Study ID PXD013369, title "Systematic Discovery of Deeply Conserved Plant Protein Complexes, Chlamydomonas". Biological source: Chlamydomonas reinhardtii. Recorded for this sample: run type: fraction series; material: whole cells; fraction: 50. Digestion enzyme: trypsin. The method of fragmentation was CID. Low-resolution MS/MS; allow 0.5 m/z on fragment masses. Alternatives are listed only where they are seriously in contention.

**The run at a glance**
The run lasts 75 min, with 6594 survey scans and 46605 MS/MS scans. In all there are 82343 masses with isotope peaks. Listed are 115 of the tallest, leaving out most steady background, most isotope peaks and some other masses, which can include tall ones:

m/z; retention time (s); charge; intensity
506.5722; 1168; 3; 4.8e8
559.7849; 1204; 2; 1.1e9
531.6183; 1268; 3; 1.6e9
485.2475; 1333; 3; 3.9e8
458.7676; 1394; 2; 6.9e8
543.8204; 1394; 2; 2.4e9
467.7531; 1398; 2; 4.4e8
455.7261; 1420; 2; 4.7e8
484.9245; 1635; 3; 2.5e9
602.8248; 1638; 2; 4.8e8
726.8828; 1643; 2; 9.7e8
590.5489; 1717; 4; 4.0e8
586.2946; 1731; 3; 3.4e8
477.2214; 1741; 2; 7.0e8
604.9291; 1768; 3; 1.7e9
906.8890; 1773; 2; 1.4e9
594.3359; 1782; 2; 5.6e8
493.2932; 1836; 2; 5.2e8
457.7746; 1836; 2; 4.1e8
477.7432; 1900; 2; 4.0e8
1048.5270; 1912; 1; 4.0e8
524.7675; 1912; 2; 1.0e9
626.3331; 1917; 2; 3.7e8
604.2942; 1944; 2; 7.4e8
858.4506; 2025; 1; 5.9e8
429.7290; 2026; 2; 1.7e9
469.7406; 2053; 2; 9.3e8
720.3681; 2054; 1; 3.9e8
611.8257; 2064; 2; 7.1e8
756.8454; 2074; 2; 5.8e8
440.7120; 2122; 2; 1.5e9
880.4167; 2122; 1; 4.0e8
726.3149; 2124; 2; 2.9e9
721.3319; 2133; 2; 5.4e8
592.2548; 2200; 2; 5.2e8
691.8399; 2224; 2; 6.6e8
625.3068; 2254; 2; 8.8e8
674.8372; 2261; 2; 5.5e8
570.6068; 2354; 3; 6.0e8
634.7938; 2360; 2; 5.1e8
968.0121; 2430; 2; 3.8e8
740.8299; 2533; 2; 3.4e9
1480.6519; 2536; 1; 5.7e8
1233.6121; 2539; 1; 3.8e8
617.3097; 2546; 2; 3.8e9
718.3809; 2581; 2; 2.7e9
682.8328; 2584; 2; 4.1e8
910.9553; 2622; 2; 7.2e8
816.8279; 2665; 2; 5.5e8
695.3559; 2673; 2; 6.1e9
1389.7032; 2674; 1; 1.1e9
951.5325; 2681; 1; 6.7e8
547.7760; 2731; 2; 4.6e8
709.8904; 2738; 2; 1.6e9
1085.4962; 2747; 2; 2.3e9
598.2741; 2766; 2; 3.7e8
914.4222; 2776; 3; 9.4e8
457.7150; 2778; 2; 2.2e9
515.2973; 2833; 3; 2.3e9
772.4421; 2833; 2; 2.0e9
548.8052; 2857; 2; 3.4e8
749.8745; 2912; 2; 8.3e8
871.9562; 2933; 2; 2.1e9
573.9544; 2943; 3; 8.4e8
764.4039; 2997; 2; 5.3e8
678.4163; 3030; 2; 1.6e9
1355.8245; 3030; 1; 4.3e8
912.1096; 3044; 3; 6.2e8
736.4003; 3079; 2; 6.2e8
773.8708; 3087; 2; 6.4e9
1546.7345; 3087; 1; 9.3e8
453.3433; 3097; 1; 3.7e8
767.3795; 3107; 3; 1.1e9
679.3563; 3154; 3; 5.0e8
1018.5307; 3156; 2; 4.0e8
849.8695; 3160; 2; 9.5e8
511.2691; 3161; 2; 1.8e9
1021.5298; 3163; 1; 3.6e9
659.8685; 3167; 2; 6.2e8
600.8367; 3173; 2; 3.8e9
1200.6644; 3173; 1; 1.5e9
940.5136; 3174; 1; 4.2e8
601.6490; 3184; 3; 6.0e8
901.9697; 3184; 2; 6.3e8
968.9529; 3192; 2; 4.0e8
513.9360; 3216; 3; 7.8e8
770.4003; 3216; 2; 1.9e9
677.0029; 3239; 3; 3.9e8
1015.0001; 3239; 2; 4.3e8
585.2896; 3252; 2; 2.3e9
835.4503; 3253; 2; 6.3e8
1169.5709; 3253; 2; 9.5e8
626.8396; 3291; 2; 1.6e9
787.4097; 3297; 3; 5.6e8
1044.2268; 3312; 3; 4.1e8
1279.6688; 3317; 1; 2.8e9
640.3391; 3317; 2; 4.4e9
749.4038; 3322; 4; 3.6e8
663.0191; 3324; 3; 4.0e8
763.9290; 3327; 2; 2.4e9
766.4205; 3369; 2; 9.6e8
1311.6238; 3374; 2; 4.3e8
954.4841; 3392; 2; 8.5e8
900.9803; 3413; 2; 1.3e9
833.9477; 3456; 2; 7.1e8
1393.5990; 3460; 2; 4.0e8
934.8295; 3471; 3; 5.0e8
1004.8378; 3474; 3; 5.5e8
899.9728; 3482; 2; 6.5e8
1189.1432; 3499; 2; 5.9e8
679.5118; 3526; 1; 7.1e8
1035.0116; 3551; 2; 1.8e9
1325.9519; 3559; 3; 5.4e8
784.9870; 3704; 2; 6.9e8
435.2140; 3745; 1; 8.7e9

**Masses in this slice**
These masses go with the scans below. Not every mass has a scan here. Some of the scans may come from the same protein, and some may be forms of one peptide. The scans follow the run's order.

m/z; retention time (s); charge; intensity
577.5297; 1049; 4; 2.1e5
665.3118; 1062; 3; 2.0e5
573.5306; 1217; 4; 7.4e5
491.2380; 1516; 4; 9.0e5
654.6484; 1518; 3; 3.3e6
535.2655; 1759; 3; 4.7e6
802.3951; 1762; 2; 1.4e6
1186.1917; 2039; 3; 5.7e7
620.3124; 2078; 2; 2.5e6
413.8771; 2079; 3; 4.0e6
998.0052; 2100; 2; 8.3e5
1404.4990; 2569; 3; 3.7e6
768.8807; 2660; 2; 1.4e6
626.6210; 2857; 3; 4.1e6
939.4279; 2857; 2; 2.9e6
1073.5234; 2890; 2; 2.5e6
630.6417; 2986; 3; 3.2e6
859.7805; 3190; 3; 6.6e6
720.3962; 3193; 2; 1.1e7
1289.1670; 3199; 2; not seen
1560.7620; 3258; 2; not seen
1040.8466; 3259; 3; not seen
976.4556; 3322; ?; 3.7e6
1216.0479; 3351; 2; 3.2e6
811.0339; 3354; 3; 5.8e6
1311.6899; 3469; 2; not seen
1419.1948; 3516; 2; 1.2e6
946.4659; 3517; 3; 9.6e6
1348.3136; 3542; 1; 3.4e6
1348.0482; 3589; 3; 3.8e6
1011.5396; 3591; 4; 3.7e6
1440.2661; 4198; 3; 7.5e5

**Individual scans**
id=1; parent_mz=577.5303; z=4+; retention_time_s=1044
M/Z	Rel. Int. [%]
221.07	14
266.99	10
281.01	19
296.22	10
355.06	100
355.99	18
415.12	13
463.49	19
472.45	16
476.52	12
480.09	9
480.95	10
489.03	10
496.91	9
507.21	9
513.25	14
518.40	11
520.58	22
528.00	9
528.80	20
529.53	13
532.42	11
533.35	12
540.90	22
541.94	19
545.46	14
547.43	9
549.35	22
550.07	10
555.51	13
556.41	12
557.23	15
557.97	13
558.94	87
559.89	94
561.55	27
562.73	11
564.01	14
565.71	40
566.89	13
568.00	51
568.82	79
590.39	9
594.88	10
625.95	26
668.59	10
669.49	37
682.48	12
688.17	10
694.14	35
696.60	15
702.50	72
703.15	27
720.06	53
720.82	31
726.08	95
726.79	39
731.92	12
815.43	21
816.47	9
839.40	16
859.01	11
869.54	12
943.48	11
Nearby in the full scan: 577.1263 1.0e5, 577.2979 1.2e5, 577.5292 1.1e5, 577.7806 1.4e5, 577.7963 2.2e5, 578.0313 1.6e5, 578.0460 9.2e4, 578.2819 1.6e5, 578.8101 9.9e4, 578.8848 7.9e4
Rank 1: MATEHGEITSAVVM[Oxidation]KDDKGGSK [99%]
Protein: Polyadenylate-binding protein (CHLRE_01g039300v5, A0A2K3E7A5)
Labelled peaks: y11++ = 590.39, y13++ = 669.49, y14++ = 720.06, y20+++ = 702.50, y21+++ = 726.08, b10++ = 529.53, b16++ = 859.01, b4-H2O = 415.12, y12++ or y18+++ = 625.95, y17++ or b8 = 869.54

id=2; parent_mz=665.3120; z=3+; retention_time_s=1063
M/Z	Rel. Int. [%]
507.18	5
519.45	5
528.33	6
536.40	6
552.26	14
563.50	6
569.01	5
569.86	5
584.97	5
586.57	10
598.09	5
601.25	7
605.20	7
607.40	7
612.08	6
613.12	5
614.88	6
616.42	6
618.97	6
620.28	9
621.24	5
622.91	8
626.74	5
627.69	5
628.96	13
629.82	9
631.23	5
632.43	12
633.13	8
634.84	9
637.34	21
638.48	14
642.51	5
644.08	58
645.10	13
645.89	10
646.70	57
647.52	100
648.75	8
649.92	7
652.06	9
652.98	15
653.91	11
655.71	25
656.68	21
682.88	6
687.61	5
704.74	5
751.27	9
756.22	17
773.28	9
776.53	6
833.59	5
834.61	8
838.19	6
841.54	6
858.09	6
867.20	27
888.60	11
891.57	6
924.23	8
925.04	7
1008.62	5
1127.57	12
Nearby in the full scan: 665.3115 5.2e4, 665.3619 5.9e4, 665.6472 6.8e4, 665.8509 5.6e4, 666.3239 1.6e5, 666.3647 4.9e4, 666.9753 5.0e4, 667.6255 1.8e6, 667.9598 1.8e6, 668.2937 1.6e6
Rank 1: M[Oxidation]ATEHGEITSAVVM[Oxidation]KDDK [90%]
Protein: Polyadenylate-binding protein (CHLRE_01g039300v5, A0A2K3E7A5)
Labelled peaks: y5 = 652.06, y6 = 751.27, y13++ = 704.74, y14++ = 773.28, y16++ = 888.60, b8-H2O or b16++ = 867.20, y17++ or b17++ = 924.23

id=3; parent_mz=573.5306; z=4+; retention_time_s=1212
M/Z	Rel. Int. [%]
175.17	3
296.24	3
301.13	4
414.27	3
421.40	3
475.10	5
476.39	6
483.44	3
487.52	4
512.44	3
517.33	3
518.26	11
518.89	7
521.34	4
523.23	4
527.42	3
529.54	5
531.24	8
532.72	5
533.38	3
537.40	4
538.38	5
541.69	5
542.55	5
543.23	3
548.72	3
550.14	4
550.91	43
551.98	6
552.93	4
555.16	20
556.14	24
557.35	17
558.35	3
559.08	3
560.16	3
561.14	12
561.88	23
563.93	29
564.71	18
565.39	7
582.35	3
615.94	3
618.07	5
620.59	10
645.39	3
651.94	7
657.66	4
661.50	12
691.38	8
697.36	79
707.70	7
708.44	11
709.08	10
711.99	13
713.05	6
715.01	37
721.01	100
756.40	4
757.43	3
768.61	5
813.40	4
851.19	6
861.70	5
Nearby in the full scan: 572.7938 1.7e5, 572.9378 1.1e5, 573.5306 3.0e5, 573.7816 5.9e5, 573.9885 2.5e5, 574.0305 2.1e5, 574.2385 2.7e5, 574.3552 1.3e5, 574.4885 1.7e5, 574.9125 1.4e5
Relative to scan 1, the neutral mass is about 16.00 Da lighter. Moved by the same mass, divided by the ion's charge: scan 1's y11++ to 582.35, y13++ to 661.50, y14++ to 711.99, y20+++ to 697.36, y21+++ to 721.01.
Rank 1: MATEHGEITSAVVMKDDKGGSK [99%]
Protein: Polyadenylate-binding protein (CHLRE_01g039300v5, A0A2K3E7A5)
Labelled peaks: y5 = 476.39, y11++ = 582.35, y13++ = 661.50, y14++ = 711.99, y18+++ = 620.59, y20+++ = 697.36, y21+++ = 721.01, b7 = 756.40

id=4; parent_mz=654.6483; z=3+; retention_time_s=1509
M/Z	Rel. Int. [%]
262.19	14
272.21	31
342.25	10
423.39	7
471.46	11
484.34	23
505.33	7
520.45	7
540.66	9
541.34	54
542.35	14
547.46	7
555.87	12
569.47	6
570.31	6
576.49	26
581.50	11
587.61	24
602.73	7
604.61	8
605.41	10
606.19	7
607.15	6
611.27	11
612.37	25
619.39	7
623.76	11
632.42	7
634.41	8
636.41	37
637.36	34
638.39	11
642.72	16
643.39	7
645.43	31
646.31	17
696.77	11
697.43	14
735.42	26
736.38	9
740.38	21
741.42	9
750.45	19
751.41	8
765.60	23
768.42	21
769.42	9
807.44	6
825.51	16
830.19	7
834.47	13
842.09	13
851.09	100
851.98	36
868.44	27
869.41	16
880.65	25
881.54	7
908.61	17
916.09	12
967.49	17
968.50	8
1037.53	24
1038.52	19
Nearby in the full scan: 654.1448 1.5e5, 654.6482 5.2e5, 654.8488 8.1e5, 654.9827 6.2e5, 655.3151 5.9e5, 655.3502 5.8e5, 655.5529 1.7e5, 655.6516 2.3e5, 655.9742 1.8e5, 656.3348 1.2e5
Against scan 3, this peptide measures about 329.17 Da lighter. Shifted by that mass, divided by the ion's charge: that scan's y14++ to 547.46 (y10++ here), y20+++ to 587.61 (y16+++ here), y21+++ to 611.27 (y17+++ here).
Rank 1: MATEHGEITSAVVMKDDK [99%]
Protein: Polyadenylate-binding protein (CHLRE_01g039300v5, A0A2K3E7A5)
Labelled peaks: y2 = 262.19, y4 = 505.33, y5 = 636.41, y6 = 735.42, y7 = 834.47, y10++ = 547.46, y13++ = 696.77, y14++ = 765.60, y15++ = 830.19, y16++ = 880.65, y16+++ = 587.61, y17++ = 916.09, y17+++ = 611.27, b5 = 570.31, b16++ = 851.09, b17++ = 908.61, y5-NH3 = 619.39, b10-H2O++ = 520.45, b11-H2O++ = 555.87, b16-H2O++ = 842.09, y6 isotope = 736.38

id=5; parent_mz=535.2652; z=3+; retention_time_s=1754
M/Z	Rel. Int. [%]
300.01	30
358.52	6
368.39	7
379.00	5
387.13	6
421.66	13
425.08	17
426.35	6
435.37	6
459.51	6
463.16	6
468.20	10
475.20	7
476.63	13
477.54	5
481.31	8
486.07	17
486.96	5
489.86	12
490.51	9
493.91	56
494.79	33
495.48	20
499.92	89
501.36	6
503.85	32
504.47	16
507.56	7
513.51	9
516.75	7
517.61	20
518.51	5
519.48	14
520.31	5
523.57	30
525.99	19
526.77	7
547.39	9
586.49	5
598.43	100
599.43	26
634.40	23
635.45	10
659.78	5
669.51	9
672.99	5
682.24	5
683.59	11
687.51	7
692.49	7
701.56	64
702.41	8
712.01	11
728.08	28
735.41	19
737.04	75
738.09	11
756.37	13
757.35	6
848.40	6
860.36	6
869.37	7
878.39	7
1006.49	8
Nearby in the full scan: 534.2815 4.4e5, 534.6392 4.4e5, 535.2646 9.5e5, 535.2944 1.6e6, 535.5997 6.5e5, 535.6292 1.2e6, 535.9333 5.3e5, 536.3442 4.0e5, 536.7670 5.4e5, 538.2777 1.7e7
Compared with scan 4, the neutral mass is about 358.15 Da lighter. Shifted by that mass, divided by the ion's charge: scan 4's y10++ to 368.39 (y7++ here), y14++ to 586.49 (y11++ here), y16++ to 701.56 (y13++ here), y16+++ to 468.20 (y13+++ here), y17++ to 737.04 (y14++ here).
Rank 1: MATEHGEITSAVVMK [99%]
Protein: Polyadenylate-binding protein (CHLRE_01g039300v5, A0A2K3E7A5)
Labelled peaks: y5 = 547.39, y6 = 634.40, y7 = 735.41, y7++ = 368.39, y8 = 848.40, y8++ = 425.08, y11++ = 586.49, y13++ = 701.56, y13+++ = 468.20, y14++ = 737.04, b7 = 756.37, b8 = 869.37, b8++ = 435.37, y14-H2O++ = 728.08, y6 isotope = 635.45, b7 isotope = 757.35

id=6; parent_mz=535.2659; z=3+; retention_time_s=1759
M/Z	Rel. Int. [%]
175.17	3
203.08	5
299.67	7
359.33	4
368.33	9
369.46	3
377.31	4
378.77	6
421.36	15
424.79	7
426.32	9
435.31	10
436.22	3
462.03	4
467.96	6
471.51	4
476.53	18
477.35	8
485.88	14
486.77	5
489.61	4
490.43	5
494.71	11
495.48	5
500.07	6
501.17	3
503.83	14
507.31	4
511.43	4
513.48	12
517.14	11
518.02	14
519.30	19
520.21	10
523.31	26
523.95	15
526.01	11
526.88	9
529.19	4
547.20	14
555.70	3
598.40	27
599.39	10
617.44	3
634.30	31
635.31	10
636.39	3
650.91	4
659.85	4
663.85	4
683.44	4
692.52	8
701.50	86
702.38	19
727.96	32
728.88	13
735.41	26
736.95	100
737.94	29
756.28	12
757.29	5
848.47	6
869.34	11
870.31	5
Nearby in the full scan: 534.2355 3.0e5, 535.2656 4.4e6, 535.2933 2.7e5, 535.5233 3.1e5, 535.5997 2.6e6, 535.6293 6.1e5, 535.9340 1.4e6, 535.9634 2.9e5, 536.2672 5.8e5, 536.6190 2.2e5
The same precursor as scan 5 and at about the same time. Recurring here: that scan's y5, y6, y7, y7++, y8, y8++, y13++ and y14++.
Rank 1: MATEHGEITSAVVMK [99%]
Protein: Polyadenylate-binding protein (CHLRE_01g039300v5, A0A2K3E7A5)
Labelled peaks: y3 = 377.31, y5 = 547.20, y6 = 634.30, y7 = 735.41, y7++ = 368.33, y8 = 848.47, y8++ = 424.79, y10++ = 518.02, y12++ = 650.91, y13++ = 701.50, y14++ = 736.95, b2 = 203.08, b7 = 756.28, b7++ = 378.77, b8 = 869.34, b8++ = 435.31, b9++ = 485.88, b13++ = 663.85, y13-H2O++ = 692.52, y14-H2O++ = 727.96, b8-H2O++ = 426.32, y6 isotope = 635.31, b7 isotope = 757.29, b8 isotope = 870.31

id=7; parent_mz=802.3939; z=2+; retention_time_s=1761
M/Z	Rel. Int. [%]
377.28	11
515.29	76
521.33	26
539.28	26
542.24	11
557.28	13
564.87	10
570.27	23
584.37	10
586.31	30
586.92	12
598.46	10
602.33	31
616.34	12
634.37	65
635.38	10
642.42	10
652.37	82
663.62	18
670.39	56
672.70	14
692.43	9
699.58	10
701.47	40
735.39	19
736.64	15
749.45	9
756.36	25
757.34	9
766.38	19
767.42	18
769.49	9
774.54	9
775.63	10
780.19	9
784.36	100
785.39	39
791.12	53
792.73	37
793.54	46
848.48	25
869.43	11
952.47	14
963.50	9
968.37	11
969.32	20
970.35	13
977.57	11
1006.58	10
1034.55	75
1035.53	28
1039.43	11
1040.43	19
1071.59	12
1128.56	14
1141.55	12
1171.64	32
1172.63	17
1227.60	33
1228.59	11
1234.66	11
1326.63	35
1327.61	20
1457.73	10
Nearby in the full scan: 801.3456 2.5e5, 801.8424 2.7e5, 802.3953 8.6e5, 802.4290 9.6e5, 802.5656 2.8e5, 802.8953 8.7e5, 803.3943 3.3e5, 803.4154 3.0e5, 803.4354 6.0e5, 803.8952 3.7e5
Same neutral mass as scan 5, in a different charge state and at about the same time. Recurring here: scan 5's b7, b8, y6, y7, y8, y11++ and y13++.
Rank 1: MATEHGEITSAVVMK [99%]
Protein: Polyadenylate-binding protein (CHLRE_01g039300v5, A0A2K3E7A5)
Labelled peaks: y3 = 377.28, y6 = 634.37, y7 = 735.39, y8 = 848.48, y9 = 977.57, y10 = 1034.55, y11 = 1171.64, y11++ = 586.31, y13++ = 701.47, b5 = 570.27, b7 = 756.36, b8 = 869.43, b11 = 1128.56, b11++ = 564.87, b12 = 1227.60, b13 = 1326.63, b14 = 1457.73, y6-H2O = 616.34, b9-H2O = 952.47, b10-H2O = 1039.43, a5 = 542.24, precursor-H2O++ = 793.54, y6 isotope = 635.38, b7 isotope = 757.34, y10 isotope = 1035.53, y11 isotope = 1172.63, b12 isotope = 1228.59, b13 isotope = 1327.61

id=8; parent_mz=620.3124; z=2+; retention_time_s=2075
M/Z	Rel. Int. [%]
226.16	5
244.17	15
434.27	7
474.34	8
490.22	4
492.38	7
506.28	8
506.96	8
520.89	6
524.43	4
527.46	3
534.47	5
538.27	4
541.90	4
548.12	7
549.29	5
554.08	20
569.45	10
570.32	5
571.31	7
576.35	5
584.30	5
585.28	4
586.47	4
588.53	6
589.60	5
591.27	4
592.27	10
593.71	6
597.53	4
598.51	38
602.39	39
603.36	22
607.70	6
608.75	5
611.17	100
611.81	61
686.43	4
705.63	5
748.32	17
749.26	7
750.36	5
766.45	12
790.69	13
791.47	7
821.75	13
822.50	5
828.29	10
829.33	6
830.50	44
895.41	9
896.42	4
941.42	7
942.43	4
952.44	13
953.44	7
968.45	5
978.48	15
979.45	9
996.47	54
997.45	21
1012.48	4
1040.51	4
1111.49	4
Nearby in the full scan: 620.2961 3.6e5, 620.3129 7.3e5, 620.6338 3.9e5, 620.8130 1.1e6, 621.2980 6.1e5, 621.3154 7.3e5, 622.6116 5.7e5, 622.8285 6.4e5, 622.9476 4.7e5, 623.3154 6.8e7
Rank 1: WFREEFTPK [99%]
Protein: malate dehydrogenase (NADP(+)) (NADP-mdh, Q9FNS5)
Labelled peaks: y2 = 244.17, y4 = 492.38, y8++ = 527.46, b3 = 490.22, b5 = 748.32, b6 = 895.41, b7 = 996.47, y2-H2O = 226.16, y4-H2O = 474.34, b7-H2O = 978.48, a4 = 591.27, a7 = 968.45, precursor-H2O++ = 611.17, b5 isotope = 749.26, b6 isotope = 896.42, b7 isotope = 997.45

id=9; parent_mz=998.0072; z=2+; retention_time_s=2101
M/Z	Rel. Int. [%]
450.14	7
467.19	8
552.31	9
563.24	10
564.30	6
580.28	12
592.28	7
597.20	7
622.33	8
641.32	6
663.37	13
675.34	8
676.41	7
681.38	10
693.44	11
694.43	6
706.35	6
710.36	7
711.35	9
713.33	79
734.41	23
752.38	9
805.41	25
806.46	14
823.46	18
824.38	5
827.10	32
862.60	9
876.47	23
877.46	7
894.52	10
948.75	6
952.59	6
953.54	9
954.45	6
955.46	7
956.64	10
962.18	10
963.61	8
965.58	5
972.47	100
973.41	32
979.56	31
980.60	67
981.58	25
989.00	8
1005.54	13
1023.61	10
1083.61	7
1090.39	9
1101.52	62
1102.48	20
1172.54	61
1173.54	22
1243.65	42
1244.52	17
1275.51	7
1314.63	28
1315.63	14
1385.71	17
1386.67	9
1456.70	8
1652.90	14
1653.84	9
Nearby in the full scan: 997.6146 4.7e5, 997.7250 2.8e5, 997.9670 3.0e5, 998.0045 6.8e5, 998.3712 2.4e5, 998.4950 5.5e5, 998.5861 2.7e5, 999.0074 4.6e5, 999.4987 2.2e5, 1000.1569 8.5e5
Rank 1: TVAAPVAAAAAEPAEGEAAEAK [90%]
Protein: Arf-GAP domain-containing protein (CHLRE_17g715350v5, A0A2K3CPX5)
Labelled peaks: y7 = 675.34, y10 = 972.47, y11 = 1101.52, y12 = 1172.54, y13 = 1243.65, y13++ = 622.33, y14 = 1314.63, y15 = 1385.71, y15++ = 693.44, y16 = 1456.70, y18 = 1652.90, y18++ = 827.10, y19++ = 862.60, b8 = 681.38, b9 = 752.38, b10 = 823.46, b11 = 894.52, b12 = 1023.61, y10-NH3 = 955.46, y11-H2O = 1083.61, b7-H2O = 592.28, b8-H2O = 663.37, b9-H2O = 734.41, b10-H2O = 805.41, b11-H2O = 876.47, b12-H2O = 1005.54, precursor-H2O++ = 989.00, b10-H2O isotope = 806.46, b10 isotope = 824.38, b11-H2O isotope = 877.46, y10 isotope = 973.41, y11 isotope = 1102.48, y12 isotope = 1173.54, y13 isotope = 1244.52, y14 isotope = 1315.63, y15 isotope = 1386.67, y18 isotope = 1653.84

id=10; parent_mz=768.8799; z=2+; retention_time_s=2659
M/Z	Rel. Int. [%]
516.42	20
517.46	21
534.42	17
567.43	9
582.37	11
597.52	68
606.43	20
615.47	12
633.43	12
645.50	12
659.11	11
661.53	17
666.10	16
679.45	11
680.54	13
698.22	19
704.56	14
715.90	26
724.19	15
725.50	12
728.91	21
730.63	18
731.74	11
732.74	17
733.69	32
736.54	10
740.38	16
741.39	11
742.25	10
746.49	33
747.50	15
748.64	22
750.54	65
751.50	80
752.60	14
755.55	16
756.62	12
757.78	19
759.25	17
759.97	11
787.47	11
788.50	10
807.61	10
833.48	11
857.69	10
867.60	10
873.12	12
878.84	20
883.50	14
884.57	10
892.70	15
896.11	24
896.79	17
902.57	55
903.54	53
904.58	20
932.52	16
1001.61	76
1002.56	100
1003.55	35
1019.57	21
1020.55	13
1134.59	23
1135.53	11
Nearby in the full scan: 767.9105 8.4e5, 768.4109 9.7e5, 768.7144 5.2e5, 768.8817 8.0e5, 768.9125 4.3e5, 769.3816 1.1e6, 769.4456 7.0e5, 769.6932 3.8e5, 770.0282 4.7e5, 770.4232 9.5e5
Rank 1: STTLDSWTQEQLK [99%]
Protein: Arf-GAP domain-containing protein (CHLRE_17g715350v5, A0A2K3CPX5)
Labelled peaks: y4 = 517.46, y5 = 645.50, y6 = 746.49, y7 = 932.52, y8 = 1019.57, y9 = 1134.59, b9-H2O or y8-NH3 = 1002.56, precursor-H2O++ = 759.97, y6 isotope = 747.50, y9 isotope = 1135.53

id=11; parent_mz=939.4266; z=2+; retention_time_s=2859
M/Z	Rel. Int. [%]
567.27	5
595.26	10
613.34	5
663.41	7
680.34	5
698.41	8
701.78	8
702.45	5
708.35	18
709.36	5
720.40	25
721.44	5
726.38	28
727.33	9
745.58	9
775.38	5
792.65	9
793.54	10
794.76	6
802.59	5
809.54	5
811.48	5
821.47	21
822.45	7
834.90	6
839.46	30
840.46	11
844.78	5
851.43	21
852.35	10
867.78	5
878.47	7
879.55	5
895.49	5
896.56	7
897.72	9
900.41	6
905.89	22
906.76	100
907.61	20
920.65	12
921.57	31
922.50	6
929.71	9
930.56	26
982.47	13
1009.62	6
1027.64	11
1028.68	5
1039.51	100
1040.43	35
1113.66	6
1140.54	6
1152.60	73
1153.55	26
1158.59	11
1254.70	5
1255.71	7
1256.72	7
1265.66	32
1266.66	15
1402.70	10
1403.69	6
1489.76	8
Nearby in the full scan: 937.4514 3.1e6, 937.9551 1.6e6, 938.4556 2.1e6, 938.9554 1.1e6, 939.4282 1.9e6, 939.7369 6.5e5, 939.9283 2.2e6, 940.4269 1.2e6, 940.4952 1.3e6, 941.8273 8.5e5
Rank 1: EC[Carbamidomethyl]VSHLIGMMGGSC[Carbamidomethyl]ALR [99%]
Protein: malate dehydrogenase (NADP(+)) (NADP-mdh, Q9FNS5)
Labelled peaks: y6 = 663.41, y7 = 720.40, y8 = 851.43, y9 = 982.47, y10 = 1039.51, y11 = 1152.60, y12 = 1265.66, y13 = 1402.70, y14 = 1489.76, y14++ = 745.58, b5 = 613.34, b6 = 726.38, b7 = 839.46, b8 = 896.56, b9 = 1027.64, b10 = 1158.59, b5-H2O = 595.26, b6-H2O = 708.35, b7-H2O = 821.47, b8-H2O = 878.47, b9-H2O = 1009.62, b10-H2O = 1140.54, b12-H2O = 1254.70, a6 = 698.41, a7 = 811.48, precursor-H2O++ = 930.56, y7 isotope = 721.44, b6 isotope = 727.33, b7 isotope = 840.46, y8 isotope = 852.35, b8-H2O isotope = 879.55, b9 isotope = 1028.68, y10 isotope = 1040.43, y11 isotope = 1153.55, y12 isotope = 1266.66, y13 isotope = 1403.69

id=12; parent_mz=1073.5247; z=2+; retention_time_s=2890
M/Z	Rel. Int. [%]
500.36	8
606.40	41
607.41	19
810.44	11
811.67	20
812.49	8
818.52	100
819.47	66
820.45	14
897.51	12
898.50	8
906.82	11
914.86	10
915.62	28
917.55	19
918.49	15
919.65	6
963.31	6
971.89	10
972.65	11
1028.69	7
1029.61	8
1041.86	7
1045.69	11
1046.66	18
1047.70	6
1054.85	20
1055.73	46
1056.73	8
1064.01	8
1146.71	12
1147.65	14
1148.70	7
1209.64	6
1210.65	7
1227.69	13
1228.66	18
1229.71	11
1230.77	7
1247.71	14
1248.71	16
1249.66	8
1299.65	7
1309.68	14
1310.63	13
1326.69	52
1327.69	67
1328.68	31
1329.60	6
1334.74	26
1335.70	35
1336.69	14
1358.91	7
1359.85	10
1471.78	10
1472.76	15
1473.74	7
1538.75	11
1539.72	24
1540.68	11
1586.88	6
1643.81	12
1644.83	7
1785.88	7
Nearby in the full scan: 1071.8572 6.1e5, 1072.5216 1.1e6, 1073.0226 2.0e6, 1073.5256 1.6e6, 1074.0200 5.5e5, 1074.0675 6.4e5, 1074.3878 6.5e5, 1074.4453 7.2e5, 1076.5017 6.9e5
Rank 1: MAIWGNHSTTQ[Deamidated]VPDFVNAR at M+1 [40%] or MAIWGNHSTTQVPDFVNAR at M+2 [20%] or MAIWGN[Deamidated]HSTTQVPDFVNAR at M+1 [15%] or MAIWGNHSTTQVPDFVN[Deamidated]AR at M+1 [10%]
Protein: malate dehydrogenase (NADP(+)) (NADP-mdh, Q9FNS5)
Labelled peaks (first sequence): y5 = 606.40, y7 = 818.52, y8 = 917.55, y9 = 1046.66, y10 = 1147.65, y11 = 1248.71, y12 = 1335.70, y13 = 1472.76, y14 = 1586.88, y15 = 1643.81, y16++ = 915.62, b7 = 810.44, b8 = 897.51, b11 = 1228.66, b12 = 1327.69, b14 = 1539.72, b16 = 1785.88, y9-H2O = 1028.69, y9-NH3 = 1029.61, b11-H2O = 1210.65, b12-H2O = 1309.68, a12 = 1299.65, precursor-H2O++ = 1064.01, y5 isotope = 607.41, y7 isotope = 819.47, b8 isotope = 898.50, y9 isotope = 1047.70, y10 isotope = 1148.70, b11 isotope = 1229.71, y11 isotope = 1249.66, b12 isotope = 1328.68, y12 isotope = 1336.69, y13 isotope = 1473.74, b14 isotope = 1540.68, y15 isotope = 1644.83

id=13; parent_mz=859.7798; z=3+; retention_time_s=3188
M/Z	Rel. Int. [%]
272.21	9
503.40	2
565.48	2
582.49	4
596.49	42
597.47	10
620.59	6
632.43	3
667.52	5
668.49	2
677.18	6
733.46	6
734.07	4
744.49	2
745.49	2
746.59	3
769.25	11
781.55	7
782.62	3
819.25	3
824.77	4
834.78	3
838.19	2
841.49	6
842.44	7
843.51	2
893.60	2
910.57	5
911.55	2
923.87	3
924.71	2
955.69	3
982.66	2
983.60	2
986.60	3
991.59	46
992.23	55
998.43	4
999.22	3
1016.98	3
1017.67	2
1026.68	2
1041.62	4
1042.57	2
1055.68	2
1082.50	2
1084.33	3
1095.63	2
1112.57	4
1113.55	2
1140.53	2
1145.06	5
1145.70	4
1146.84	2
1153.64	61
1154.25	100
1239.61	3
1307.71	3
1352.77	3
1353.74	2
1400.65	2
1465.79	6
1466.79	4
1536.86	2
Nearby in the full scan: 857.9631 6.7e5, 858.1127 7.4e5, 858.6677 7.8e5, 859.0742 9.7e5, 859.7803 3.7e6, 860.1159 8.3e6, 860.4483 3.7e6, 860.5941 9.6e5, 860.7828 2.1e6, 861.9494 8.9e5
Rank 1: VLVVGNPC[Carbamidomethyl]NTNALIAMENAPNIPR [99%]
Protein: malate dehydrogenase (NADP(+)) (NADP-mdh, Q9FNS5)
Labelled peaks: y2 = 272.21, y5 = 596.49, y6 = 667.52, y7 = 781.55, y8 = 910.57, y9 = 1041.62, y10 = 1112.57, y19++ = 1055.68, y20++ = 1084.33, b6 = 582.49, b12++ = 620.59, b13 = 1352.77, b13++ = 677.18, b14 = 1465.79, b14++ = 733.46, b15 = 1536.86, b15++ = 769.25, b19++ = 991.59, b22++ = 1153.64, y10-NH3 = 1095.63, b19-H2O++ = 982.66, y5 isotope = 597.47, y6 isotope = 668.49, y7 isotope = 782.62, y8 isotope = 911.55, y9 isotope = 1042.57, y10 isotope = 1113.55, b13 isotope = 1353.74, b14 isotope = 1466.79

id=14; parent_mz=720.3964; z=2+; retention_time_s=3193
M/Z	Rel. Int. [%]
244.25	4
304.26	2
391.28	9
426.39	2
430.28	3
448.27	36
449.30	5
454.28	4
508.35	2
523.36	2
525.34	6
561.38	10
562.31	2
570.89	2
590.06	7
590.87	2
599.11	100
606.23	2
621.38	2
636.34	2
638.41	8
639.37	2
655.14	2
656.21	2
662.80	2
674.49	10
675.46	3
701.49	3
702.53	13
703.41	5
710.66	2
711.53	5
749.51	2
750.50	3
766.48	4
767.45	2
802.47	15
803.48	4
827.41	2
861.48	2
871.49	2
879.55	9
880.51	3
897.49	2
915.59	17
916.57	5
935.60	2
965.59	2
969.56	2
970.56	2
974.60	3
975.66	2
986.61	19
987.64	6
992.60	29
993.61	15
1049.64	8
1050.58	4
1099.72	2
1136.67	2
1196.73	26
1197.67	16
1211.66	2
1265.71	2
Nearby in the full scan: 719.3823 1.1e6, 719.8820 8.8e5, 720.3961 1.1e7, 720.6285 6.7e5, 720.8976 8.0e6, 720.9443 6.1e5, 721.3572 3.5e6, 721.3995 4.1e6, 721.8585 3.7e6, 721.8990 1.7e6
Rank 1: DQPIALQLLGSER [99%]
Protein: malate dehydrogenase (NADP(+)) (NADP-mdh, Q9FNS5)
Labelled peaks: y2 = 304.26, y3 = 391.28, y4 = 448.27, y5 = 561.38, y6 = 674.49, y7 = 802.47, y8 = 915.59, y9 = 986.61, y11 = 1196.73, y11++ = 599.11, b2 = 244.25, b4 = 454.28, b5 = 525.34, b6 = 638.41, b7 = 766.48, b8 = 879.55, b9 = 992.60, b10 = 1049.64, b11 = 1136.67, b12 = 1265.71, y4-H2O = 430.28, b7-NH3 = 749.51, b9-H2O = 974.60, precursor-H2O++ = 711.53, y4 isotope = 449.30, y5 isotope = 562.31, b6 isotope = 639.37, y6 isotope = 675.46, b7 isotope = 767.45, y7 isotope = 803.48, b8 isotope = 880.51, y8 isotope = 916.57, y9 isotope = 987.64, b9 isotope = 993.61, b10 isotope = 1050.58, y11 isotope = 1197.67

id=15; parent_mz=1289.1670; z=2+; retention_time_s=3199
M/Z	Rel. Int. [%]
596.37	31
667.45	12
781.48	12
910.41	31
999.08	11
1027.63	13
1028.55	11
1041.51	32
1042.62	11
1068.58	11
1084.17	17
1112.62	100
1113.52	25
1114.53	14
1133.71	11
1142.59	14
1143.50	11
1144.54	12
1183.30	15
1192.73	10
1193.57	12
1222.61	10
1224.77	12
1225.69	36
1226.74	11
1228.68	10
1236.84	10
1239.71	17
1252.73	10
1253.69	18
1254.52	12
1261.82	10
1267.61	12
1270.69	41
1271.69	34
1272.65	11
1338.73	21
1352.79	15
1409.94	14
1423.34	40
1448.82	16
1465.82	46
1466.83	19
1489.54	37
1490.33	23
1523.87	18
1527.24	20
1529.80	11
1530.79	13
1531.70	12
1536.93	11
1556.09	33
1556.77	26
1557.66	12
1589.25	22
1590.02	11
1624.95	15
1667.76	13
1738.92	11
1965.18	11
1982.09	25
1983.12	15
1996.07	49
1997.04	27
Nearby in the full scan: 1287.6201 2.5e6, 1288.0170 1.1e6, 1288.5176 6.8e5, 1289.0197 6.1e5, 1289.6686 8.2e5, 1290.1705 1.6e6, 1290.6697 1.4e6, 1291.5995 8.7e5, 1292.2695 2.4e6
The same neutral mass as scan 13, at another charge and at about the same time. Recurring here: scan 13's b15, y5, y6, y7, y8, y9, y10 and y20++.
Rank 1: VLVVGNPC[Carbamidomethyl]NTNALIAMENAPNIPR [99%]
Protein: malate dehydrogenase (NADP(+)) (NADP-mdh, Q9FNS5)
Labelled peaks: y5 = 596.37, y6 = 667.45, y7 = 781.48, y8 = 910.41, y9 = 1041.51, y10 = 1112.62, y11 = 1225.69, y12 = 1338.73, y13 = 1409.94, y14 = 1523.87, y15 = 1624.95, y16 = 1738.92, y18 = 1996.07, y20++ = 1084.17, y21++ = 1133.71, y22++ = 1183.30, b12 = 1239.71, b13 = 1352.79, b14 = 1465.82, b15 = 1536.93, b19 = 1982.09, b12-NH3 = 1222.61, b14-NH3 = 1448.82, y9 isotope = 1042.62, y10 isotope = 1113.52, y11 isotope = 1226.74, b14 isotope = 1466.83, b19 isotope = 1983.12, y18 isotope = 1997.04

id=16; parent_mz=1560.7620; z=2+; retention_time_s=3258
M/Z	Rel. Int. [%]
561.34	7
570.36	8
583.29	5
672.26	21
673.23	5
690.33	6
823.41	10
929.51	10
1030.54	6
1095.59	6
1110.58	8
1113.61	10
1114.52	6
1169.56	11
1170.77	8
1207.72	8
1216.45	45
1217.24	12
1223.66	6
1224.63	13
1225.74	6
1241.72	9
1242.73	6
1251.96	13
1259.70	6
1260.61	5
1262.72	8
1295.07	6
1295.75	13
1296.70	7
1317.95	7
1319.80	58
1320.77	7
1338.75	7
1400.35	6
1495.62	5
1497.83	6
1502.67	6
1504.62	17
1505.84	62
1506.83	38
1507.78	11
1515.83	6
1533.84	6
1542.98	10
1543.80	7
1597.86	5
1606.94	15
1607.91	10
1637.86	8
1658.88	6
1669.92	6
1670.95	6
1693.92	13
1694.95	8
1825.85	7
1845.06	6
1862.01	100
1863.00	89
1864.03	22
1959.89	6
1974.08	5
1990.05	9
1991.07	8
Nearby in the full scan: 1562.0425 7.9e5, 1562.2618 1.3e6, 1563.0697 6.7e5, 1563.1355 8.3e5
Rank 1: [Acetyl]-ATTESSAPAATTQPASTPLANSSLYVGDLEK [99%]
Protein: Polyadenylate-binding protein (CHLRE_01g039300v5, A0A2K3E7A5)
Labelled peaks: y5 = 561.34, y7 = 823.41, y10 = 1110.58, y11 = 1224.63, y12 = 1295.75, y14 = 1505.84, y15 = 1606.94, y16 = 1693.92, y18 = 1862.01, y19 = 1990.05, y24++ = 1216.45, y25++ = 1251.96, y30++ = 1504.62, b7 = 690.33, b10 = 929.51, b11 = 1030.54, b13 = 1259.70, b19 = 1825.85, y18-NH3 = 1845.06, b7-H2O = 672.26, b12-H2O = 1113.61, b13-H2O = 1241.72, b16-NH3 = 1497.83, b17-H2O = 1597.86, b7-H2O isotope = 673.23, y11 isotope = 1225.74, b13 isotope = 1260.61, y12 isotope = 1296.70, y14 isotope = 1506.83, y15 isotope = 1607.91, y16 isotope = 1694.95, y18 isotope = 1863.00, y19 isotope = 1991.07

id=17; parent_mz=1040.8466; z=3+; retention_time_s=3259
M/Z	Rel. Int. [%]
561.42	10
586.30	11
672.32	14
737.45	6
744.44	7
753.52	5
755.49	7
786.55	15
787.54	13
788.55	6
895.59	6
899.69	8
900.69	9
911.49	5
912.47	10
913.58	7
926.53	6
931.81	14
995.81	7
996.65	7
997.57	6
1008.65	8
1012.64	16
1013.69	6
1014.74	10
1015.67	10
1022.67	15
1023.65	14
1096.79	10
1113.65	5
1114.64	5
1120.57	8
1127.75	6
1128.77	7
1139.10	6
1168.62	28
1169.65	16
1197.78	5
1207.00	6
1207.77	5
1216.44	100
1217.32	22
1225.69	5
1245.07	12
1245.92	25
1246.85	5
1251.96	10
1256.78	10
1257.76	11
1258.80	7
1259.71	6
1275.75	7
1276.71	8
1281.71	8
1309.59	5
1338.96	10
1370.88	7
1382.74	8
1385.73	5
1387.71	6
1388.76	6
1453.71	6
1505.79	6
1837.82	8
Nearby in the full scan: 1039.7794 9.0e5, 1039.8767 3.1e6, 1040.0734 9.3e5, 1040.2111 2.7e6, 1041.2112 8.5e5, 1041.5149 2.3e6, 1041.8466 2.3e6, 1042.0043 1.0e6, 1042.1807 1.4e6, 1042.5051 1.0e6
The same neutral mass as scan 16, at another charge and at about the same time. The peaks in common include scan 16's y5, y14, y24++ and y25++.
Rank 1: [Acetyl]-ATTESSAPAATTQPASTPLANSSLYVGDLEK [90%]
Protein: Polyadenylate-binding protein (CHLRE_01g039300v5, A0A2K3E7A5)
Labelled peaks: y5 = 561.42, y14 = 1505.79, y14++ = 753.52, y18++ = 931.81, y19++ = 995.81, y21++ = 1096.79, y24++ = 1216.44, y25++ = 1251.96, y27++ = 1338.96, y29++ = 1453.71, b7-H2O = 672.32, b10-H2O = 911.49, b11-H2O = 1012.64, b12-H2O = 1113.65, b11-H2O isotope = 1013.69

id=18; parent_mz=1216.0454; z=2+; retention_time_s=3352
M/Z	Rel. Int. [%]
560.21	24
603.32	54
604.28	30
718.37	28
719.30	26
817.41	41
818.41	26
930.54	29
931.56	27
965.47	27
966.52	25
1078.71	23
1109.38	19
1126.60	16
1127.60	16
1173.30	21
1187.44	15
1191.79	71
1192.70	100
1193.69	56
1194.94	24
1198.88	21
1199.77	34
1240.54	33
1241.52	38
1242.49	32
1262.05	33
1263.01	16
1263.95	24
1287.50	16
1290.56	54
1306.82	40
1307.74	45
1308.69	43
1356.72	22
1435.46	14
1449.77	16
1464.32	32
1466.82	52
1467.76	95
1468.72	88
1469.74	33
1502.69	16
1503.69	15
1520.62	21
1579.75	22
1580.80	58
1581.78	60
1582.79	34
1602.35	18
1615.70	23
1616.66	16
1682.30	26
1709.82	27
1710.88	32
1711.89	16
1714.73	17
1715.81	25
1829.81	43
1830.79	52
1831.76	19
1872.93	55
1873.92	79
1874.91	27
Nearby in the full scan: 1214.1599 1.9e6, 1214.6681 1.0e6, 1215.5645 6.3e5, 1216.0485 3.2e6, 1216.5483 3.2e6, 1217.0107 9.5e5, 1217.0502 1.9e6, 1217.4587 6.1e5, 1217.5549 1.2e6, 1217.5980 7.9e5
Rank 1: SKGDGDYEIC[Carbamidomethyl]DNFIVDEWLR [90%]
Protein: malate dehydrogenase (NADP(+)) (NADP-mdh, Q9FNS5)
Labelled peaks: y4 = 603.32, y5 = 718.37, y6 = 817.41, y7 = 930.54, y9 = 1191.79, y10 = 1306.82, y11 = 1466.82, y12 = 1579.75, b6 = 560.21, b9 = 965.47, b11 = 1240.54, y11-NH3 = 1449.77, y6 isotope = 818.41

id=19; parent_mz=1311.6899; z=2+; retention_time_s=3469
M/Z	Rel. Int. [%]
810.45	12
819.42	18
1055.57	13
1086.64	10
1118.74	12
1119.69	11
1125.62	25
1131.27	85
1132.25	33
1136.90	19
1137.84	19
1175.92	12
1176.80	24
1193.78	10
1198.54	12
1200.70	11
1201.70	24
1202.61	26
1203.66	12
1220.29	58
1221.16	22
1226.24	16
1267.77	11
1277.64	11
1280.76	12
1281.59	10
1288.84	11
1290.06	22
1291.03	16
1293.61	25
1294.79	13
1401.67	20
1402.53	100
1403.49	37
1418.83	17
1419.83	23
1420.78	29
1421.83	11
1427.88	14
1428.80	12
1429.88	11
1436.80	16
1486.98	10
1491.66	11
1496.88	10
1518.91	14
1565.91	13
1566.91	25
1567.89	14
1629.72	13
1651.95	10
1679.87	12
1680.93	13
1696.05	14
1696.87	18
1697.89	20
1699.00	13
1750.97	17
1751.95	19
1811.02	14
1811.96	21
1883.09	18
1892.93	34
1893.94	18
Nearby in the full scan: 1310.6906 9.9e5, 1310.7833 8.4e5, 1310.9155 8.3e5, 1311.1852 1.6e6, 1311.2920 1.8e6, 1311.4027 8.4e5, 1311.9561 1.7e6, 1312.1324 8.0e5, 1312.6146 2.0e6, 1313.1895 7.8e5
Rank 1: VAVTGASGNIAN[Deamidated]HLLFMLASGEVYGK at M+2 [60%] or VAVTGASGNIANHLLFMLASGEVYGK at M+3 [10%] or anything else [30%]
Protein: malate dehydrogenase (NADP(+)) (NADP-mdh, Q9FNS5), if the peptide is right
Labelled peaks (first sequence): y8 = 810.45, y11 = 1201.70, y13 = 1427.88, y15 = 1679.87, y16 = 1750.97, y22++ = 1125.62, b13 = 1193.78, b15 = 1419.83, b16 = 1566.91, b18 = 1811.02, b14-H2O = 1288.84, y13 isotope = 1428.80, b16 isotope = 1567.89, y16 isotope = 1751.95

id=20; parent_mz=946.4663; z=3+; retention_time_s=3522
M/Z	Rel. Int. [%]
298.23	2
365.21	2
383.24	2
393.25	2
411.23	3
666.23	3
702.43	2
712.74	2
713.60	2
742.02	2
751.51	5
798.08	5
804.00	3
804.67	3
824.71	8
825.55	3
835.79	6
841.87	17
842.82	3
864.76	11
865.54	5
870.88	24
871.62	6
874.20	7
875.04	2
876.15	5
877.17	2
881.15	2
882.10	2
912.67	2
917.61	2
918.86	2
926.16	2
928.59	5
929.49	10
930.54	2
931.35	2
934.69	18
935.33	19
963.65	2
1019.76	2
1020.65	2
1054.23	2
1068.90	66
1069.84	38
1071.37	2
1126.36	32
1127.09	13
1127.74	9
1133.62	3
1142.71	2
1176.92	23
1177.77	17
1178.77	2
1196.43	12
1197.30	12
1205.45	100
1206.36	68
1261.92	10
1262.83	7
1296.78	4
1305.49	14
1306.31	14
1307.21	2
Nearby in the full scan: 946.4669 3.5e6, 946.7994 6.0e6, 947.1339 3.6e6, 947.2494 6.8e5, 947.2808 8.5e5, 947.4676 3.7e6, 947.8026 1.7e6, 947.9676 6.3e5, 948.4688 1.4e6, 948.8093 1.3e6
Rank 1: EVSIGTDPYEVFGDADWALMIGAKPR [90%]
Protein: malate dehydrogenase (NADP(+)) (NADP-mdh, Q9FNS5)
Labelled peaks: y15++ = 824.71, y16++ = 874.20, y19++ = 1068.90, y20++ = 1126.36, y21++ = 1176.92, y22++ = 1205.45, y22+++ = 804.00, y23++ = 1261.92, y23+++ = 841.87, y24++ = 1305.49, y24+++ = 870.88, b7 = 702.43, y14-H2O++ = 742.02, y17-H2O++ = 929.49, b3-H2O = 298.23, b4-H2O = 411.23, y22-H2O++ or y22-NH3++ = 1196.43

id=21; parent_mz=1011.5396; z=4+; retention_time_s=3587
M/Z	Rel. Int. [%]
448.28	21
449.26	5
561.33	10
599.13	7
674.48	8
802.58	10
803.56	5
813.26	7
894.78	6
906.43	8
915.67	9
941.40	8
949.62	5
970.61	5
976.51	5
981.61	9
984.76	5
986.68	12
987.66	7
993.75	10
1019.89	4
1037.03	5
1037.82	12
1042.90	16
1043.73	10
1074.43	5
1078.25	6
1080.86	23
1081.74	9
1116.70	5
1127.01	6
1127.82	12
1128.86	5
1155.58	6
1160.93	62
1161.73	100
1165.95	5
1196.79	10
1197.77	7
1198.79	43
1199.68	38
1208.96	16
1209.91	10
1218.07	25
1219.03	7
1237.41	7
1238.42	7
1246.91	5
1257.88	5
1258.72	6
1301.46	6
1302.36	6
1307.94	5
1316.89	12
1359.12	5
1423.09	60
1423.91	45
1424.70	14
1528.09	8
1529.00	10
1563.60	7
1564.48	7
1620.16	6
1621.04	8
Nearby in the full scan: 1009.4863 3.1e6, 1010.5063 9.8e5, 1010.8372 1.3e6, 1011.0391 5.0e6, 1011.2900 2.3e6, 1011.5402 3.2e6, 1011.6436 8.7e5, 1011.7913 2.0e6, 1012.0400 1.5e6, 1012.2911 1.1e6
Rank 1: VAVTGASGNIANHLLFMLASGEVYGKDQPIALQLLGSER at M+3 [70%] or VAVTGASGN[Deamidated]IANHLLFMLASGEVYGKDQPIALQLLGSER at M+2 [15%] or VAVTGASGNIAN[Deamidated]HLLFMLASGEVYGKDQPIALQLLGSER at M+2 [10%]
Protein: malate dehydrogenase (NADP(+)) (NADP-mdh, Q9FNS5)
Labelled peaks (first sequence): y4 = 448.28, y5 = 561.33, y6 = 674.48, y7 = 802.58, y8 = 915.67, y9 = 986.68, y11 = 1196.79, y11++ = 599.13, y20++ = 1080.86, b20++ = 984.76, b24++ = 1208.96, b25++ = 1237.41, b26++ = 1301.46, b28++ = 1423.09, b29+++ = 981.61, b30++ = 1528.09, b31++ = 1563.60, b31+++ = 1042.90, b32++ = 1620.16, b34+++ = 1160.93, b35+++ = 1198.79, y4 isotope = 449.26, y7 isotope = 803.56, y9 isotope = 987.66, y11 isotope = 1197.77

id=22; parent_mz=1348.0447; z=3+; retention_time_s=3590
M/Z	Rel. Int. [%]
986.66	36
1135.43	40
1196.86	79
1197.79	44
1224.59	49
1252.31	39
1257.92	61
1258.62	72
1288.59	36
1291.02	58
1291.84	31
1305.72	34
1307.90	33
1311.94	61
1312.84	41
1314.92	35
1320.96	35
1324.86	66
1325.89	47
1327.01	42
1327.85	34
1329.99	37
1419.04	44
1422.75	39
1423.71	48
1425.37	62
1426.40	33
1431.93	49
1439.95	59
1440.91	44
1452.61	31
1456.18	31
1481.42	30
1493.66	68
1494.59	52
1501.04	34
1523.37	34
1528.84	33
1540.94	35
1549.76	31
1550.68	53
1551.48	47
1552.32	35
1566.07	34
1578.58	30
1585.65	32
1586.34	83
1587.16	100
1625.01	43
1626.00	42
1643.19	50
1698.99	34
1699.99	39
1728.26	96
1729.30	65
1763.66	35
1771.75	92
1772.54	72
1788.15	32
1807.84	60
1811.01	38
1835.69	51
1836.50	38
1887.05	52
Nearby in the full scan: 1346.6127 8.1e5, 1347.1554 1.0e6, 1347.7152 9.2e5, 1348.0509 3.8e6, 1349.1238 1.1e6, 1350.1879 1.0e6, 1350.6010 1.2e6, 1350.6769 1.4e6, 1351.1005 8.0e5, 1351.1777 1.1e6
Rank 1: VAVTGASGNIANHLLFMLASGEVYGKDQPIALQ[Deamidated]LLGSER at M+1 [35%] or VAVTGASGNIANHLLFMLASGEVYGKDQ[Deamidated]PIALQLLGSER at M+1 [25%] or VAVTGASGNIAN[Deamidated]HLLFMLASGEVYGKDQPIALQLLGSER at M+1 [20%] or VAVTGASGNIANHLLFMLASGEVYGKDQPIALQLLGSER at M+2 [5%] or anything else [15%]
Protein: malate dehydrogenase (NADP(+)) (NADP-mdh, Q9FNS5)
Labelled peaks (first sequence): y26++ = 1425.37, y27++ = 1493.66, y28++ = 1550.68, y29++ = 1586.34, y30++ = 1643.19, y31++ = 1699.99, y32++ = 1728.26, y34++ = 1807.84, b14 = 1305.72, b28++ = 1422.75

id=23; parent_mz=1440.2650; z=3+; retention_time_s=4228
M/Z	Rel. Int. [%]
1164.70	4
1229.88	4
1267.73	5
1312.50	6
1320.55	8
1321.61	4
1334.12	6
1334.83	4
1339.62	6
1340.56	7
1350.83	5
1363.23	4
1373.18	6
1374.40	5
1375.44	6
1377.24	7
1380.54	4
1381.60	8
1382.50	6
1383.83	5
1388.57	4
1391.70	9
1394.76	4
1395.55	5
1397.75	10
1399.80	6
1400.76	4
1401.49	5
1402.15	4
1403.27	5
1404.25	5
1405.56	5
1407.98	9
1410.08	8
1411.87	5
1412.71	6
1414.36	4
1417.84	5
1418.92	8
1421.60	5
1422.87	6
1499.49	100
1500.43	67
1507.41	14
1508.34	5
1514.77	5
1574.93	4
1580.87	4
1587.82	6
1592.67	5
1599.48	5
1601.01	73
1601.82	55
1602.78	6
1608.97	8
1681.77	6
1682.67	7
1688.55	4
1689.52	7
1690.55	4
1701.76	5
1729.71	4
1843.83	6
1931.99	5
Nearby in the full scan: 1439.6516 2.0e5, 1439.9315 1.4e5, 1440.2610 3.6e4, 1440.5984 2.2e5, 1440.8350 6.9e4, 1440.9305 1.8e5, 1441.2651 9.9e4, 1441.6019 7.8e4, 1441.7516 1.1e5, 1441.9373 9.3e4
Rank 1: no peptide assigned

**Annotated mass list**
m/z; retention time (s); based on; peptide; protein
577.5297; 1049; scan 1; MATEHGEITSAVVM[Oxidation]KDDKGGSK; Polyadenylate-binding protein (A0A2K3E7A5)
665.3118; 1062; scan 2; M[Oxidation]ATEHGEITSAVVM[Oxidation]KDDK; Polyadenylate-binding protein (A0A2K3E7A5)
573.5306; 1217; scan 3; MATEHGEITSAVVMKDDKGGSK; Polyadenylate-binding protein (A0A2K3E7A5)
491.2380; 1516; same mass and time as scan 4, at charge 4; MATEHGEITSAVVMKDDK; Polyadenylate-binding protein (A0A2K3E7A5)
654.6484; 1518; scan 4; MATEHGEITSAVVMKDDK; Polyadenylate-binding protein (A0A2K3E7A5)
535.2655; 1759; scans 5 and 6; MATEHGEITSAVVMK; Polyadenylate-binding protein (A0A2K3E7A5)
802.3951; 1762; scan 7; MATEHGEITSAVVMK; Polyadenylate-binding protein (A0A2K3E7A5)
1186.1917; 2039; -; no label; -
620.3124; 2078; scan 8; WFREEFTPK; NADP-mdh
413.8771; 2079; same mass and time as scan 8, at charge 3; WFREEFTPK; NADP-mdh
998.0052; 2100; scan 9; TVAAPVAAAAAEPAEGEAAEAK; Arf-GAP domain-containing protein (A0A2K3CPX5)
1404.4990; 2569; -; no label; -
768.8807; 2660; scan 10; STTLDSWTQEQLK; Arf-GAP domain-containing protein (A0A2K3CPX5)
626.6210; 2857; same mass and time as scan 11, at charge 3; EC[Carbamidomethyl]VSHLIGMMGGSC[Carbamidomethyl]ALR; NADP-mdh
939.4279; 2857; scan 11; EC[Carbamidomethyl]VSHLIGMMGGSC[Carbamidomethyl]ALR; NADP-mdh
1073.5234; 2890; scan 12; MAIWGNHSTTQ[Deamidated]VPDFVNAR at M+1 (uncertain); NADP-mdh
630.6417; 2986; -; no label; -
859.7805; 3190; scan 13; VLVVGNPC[Carbamidomethyl]NTNALIAMENAPNIPR; NADP-mdh
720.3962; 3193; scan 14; DQPIALQLLGSER; NADP-mdh
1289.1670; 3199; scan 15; VLVVGNPC[Carbamidomethyl]NTNALIAMENAPNIPR; NADP-mdh
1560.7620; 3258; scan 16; [Acetyl]-ATTESSAPAATTQPASTPLANSSLYVGDLEK; Polyadenylate-binding protein (A0A2K3E7A5)
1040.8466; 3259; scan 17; [Acetyl]-ATTESSAPAATTQPASTPLANSSLYVGDLEK; Polyadenylate-binding protein (A0A2K3E7A5)
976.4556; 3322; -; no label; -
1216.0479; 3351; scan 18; SKGDGDYEIC[Carbamidomethyl]DNFIVDEWLR; NADP-mdh
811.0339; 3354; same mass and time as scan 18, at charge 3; SKGDGDYEIC[Carbamidomethyl]DNFIVDEWLR; NADP-mdh
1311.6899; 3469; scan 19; VAVTGASGNIAN[Deamidated]HLLFMLASGEVYGK at M+2 (uncertain); NADP-mdh, if the peptide is right
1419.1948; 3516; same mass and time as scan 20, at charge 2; EVSIGTDPYEVFGDADWALMIGAKPR; NADP-mdh
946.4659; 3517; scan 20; EVSIGTDPYEVFGDADWALMIGAKPR; NADP-mdh
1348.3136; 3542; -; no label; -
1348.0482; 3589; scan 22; VAVTGASGNIANHLLFMLASGEVYGKDQPIALQ[Deamidated]LLGSER at M+1 (uncertain); NADP-mdh
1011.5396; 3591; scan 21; VAVTGASGNIANHLLFMLASGEVYGKDQPIALQLLGSER at M+3 (uncertain); NADP-mdh
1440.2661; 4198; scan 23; no label; -

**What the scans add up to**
- Scans 1, 2, 3, 4, 5, 6, 7, 16 and 17: 4 peptides of Polyadenylate-binding protein (CHLRE_01g039300v5, A0A2K3E7A5). These scans cover residues 2-32 and 222-243 of its 657 residues.
- Scans 8, 11, 12, 13, 14, 15, 18, 20, 21 and 22: 8 peptides of malate dehydrogenase (NADP(+)) (NADP-mdh, Q9FNS5). These scans cover residues 73-111, 133-158, 192-215, 247-265, 280-288, 354-373 and 388-404 of its 415 residues. Scan 19 may belong here too.
- Scans 9 and 10: 2 peptides of Arf-GAP domain-containing protein (CHLRE_17g715350v5, A0A2K3CPX5). These scans cover residues 65-77 and 166-187 of its 443 residues.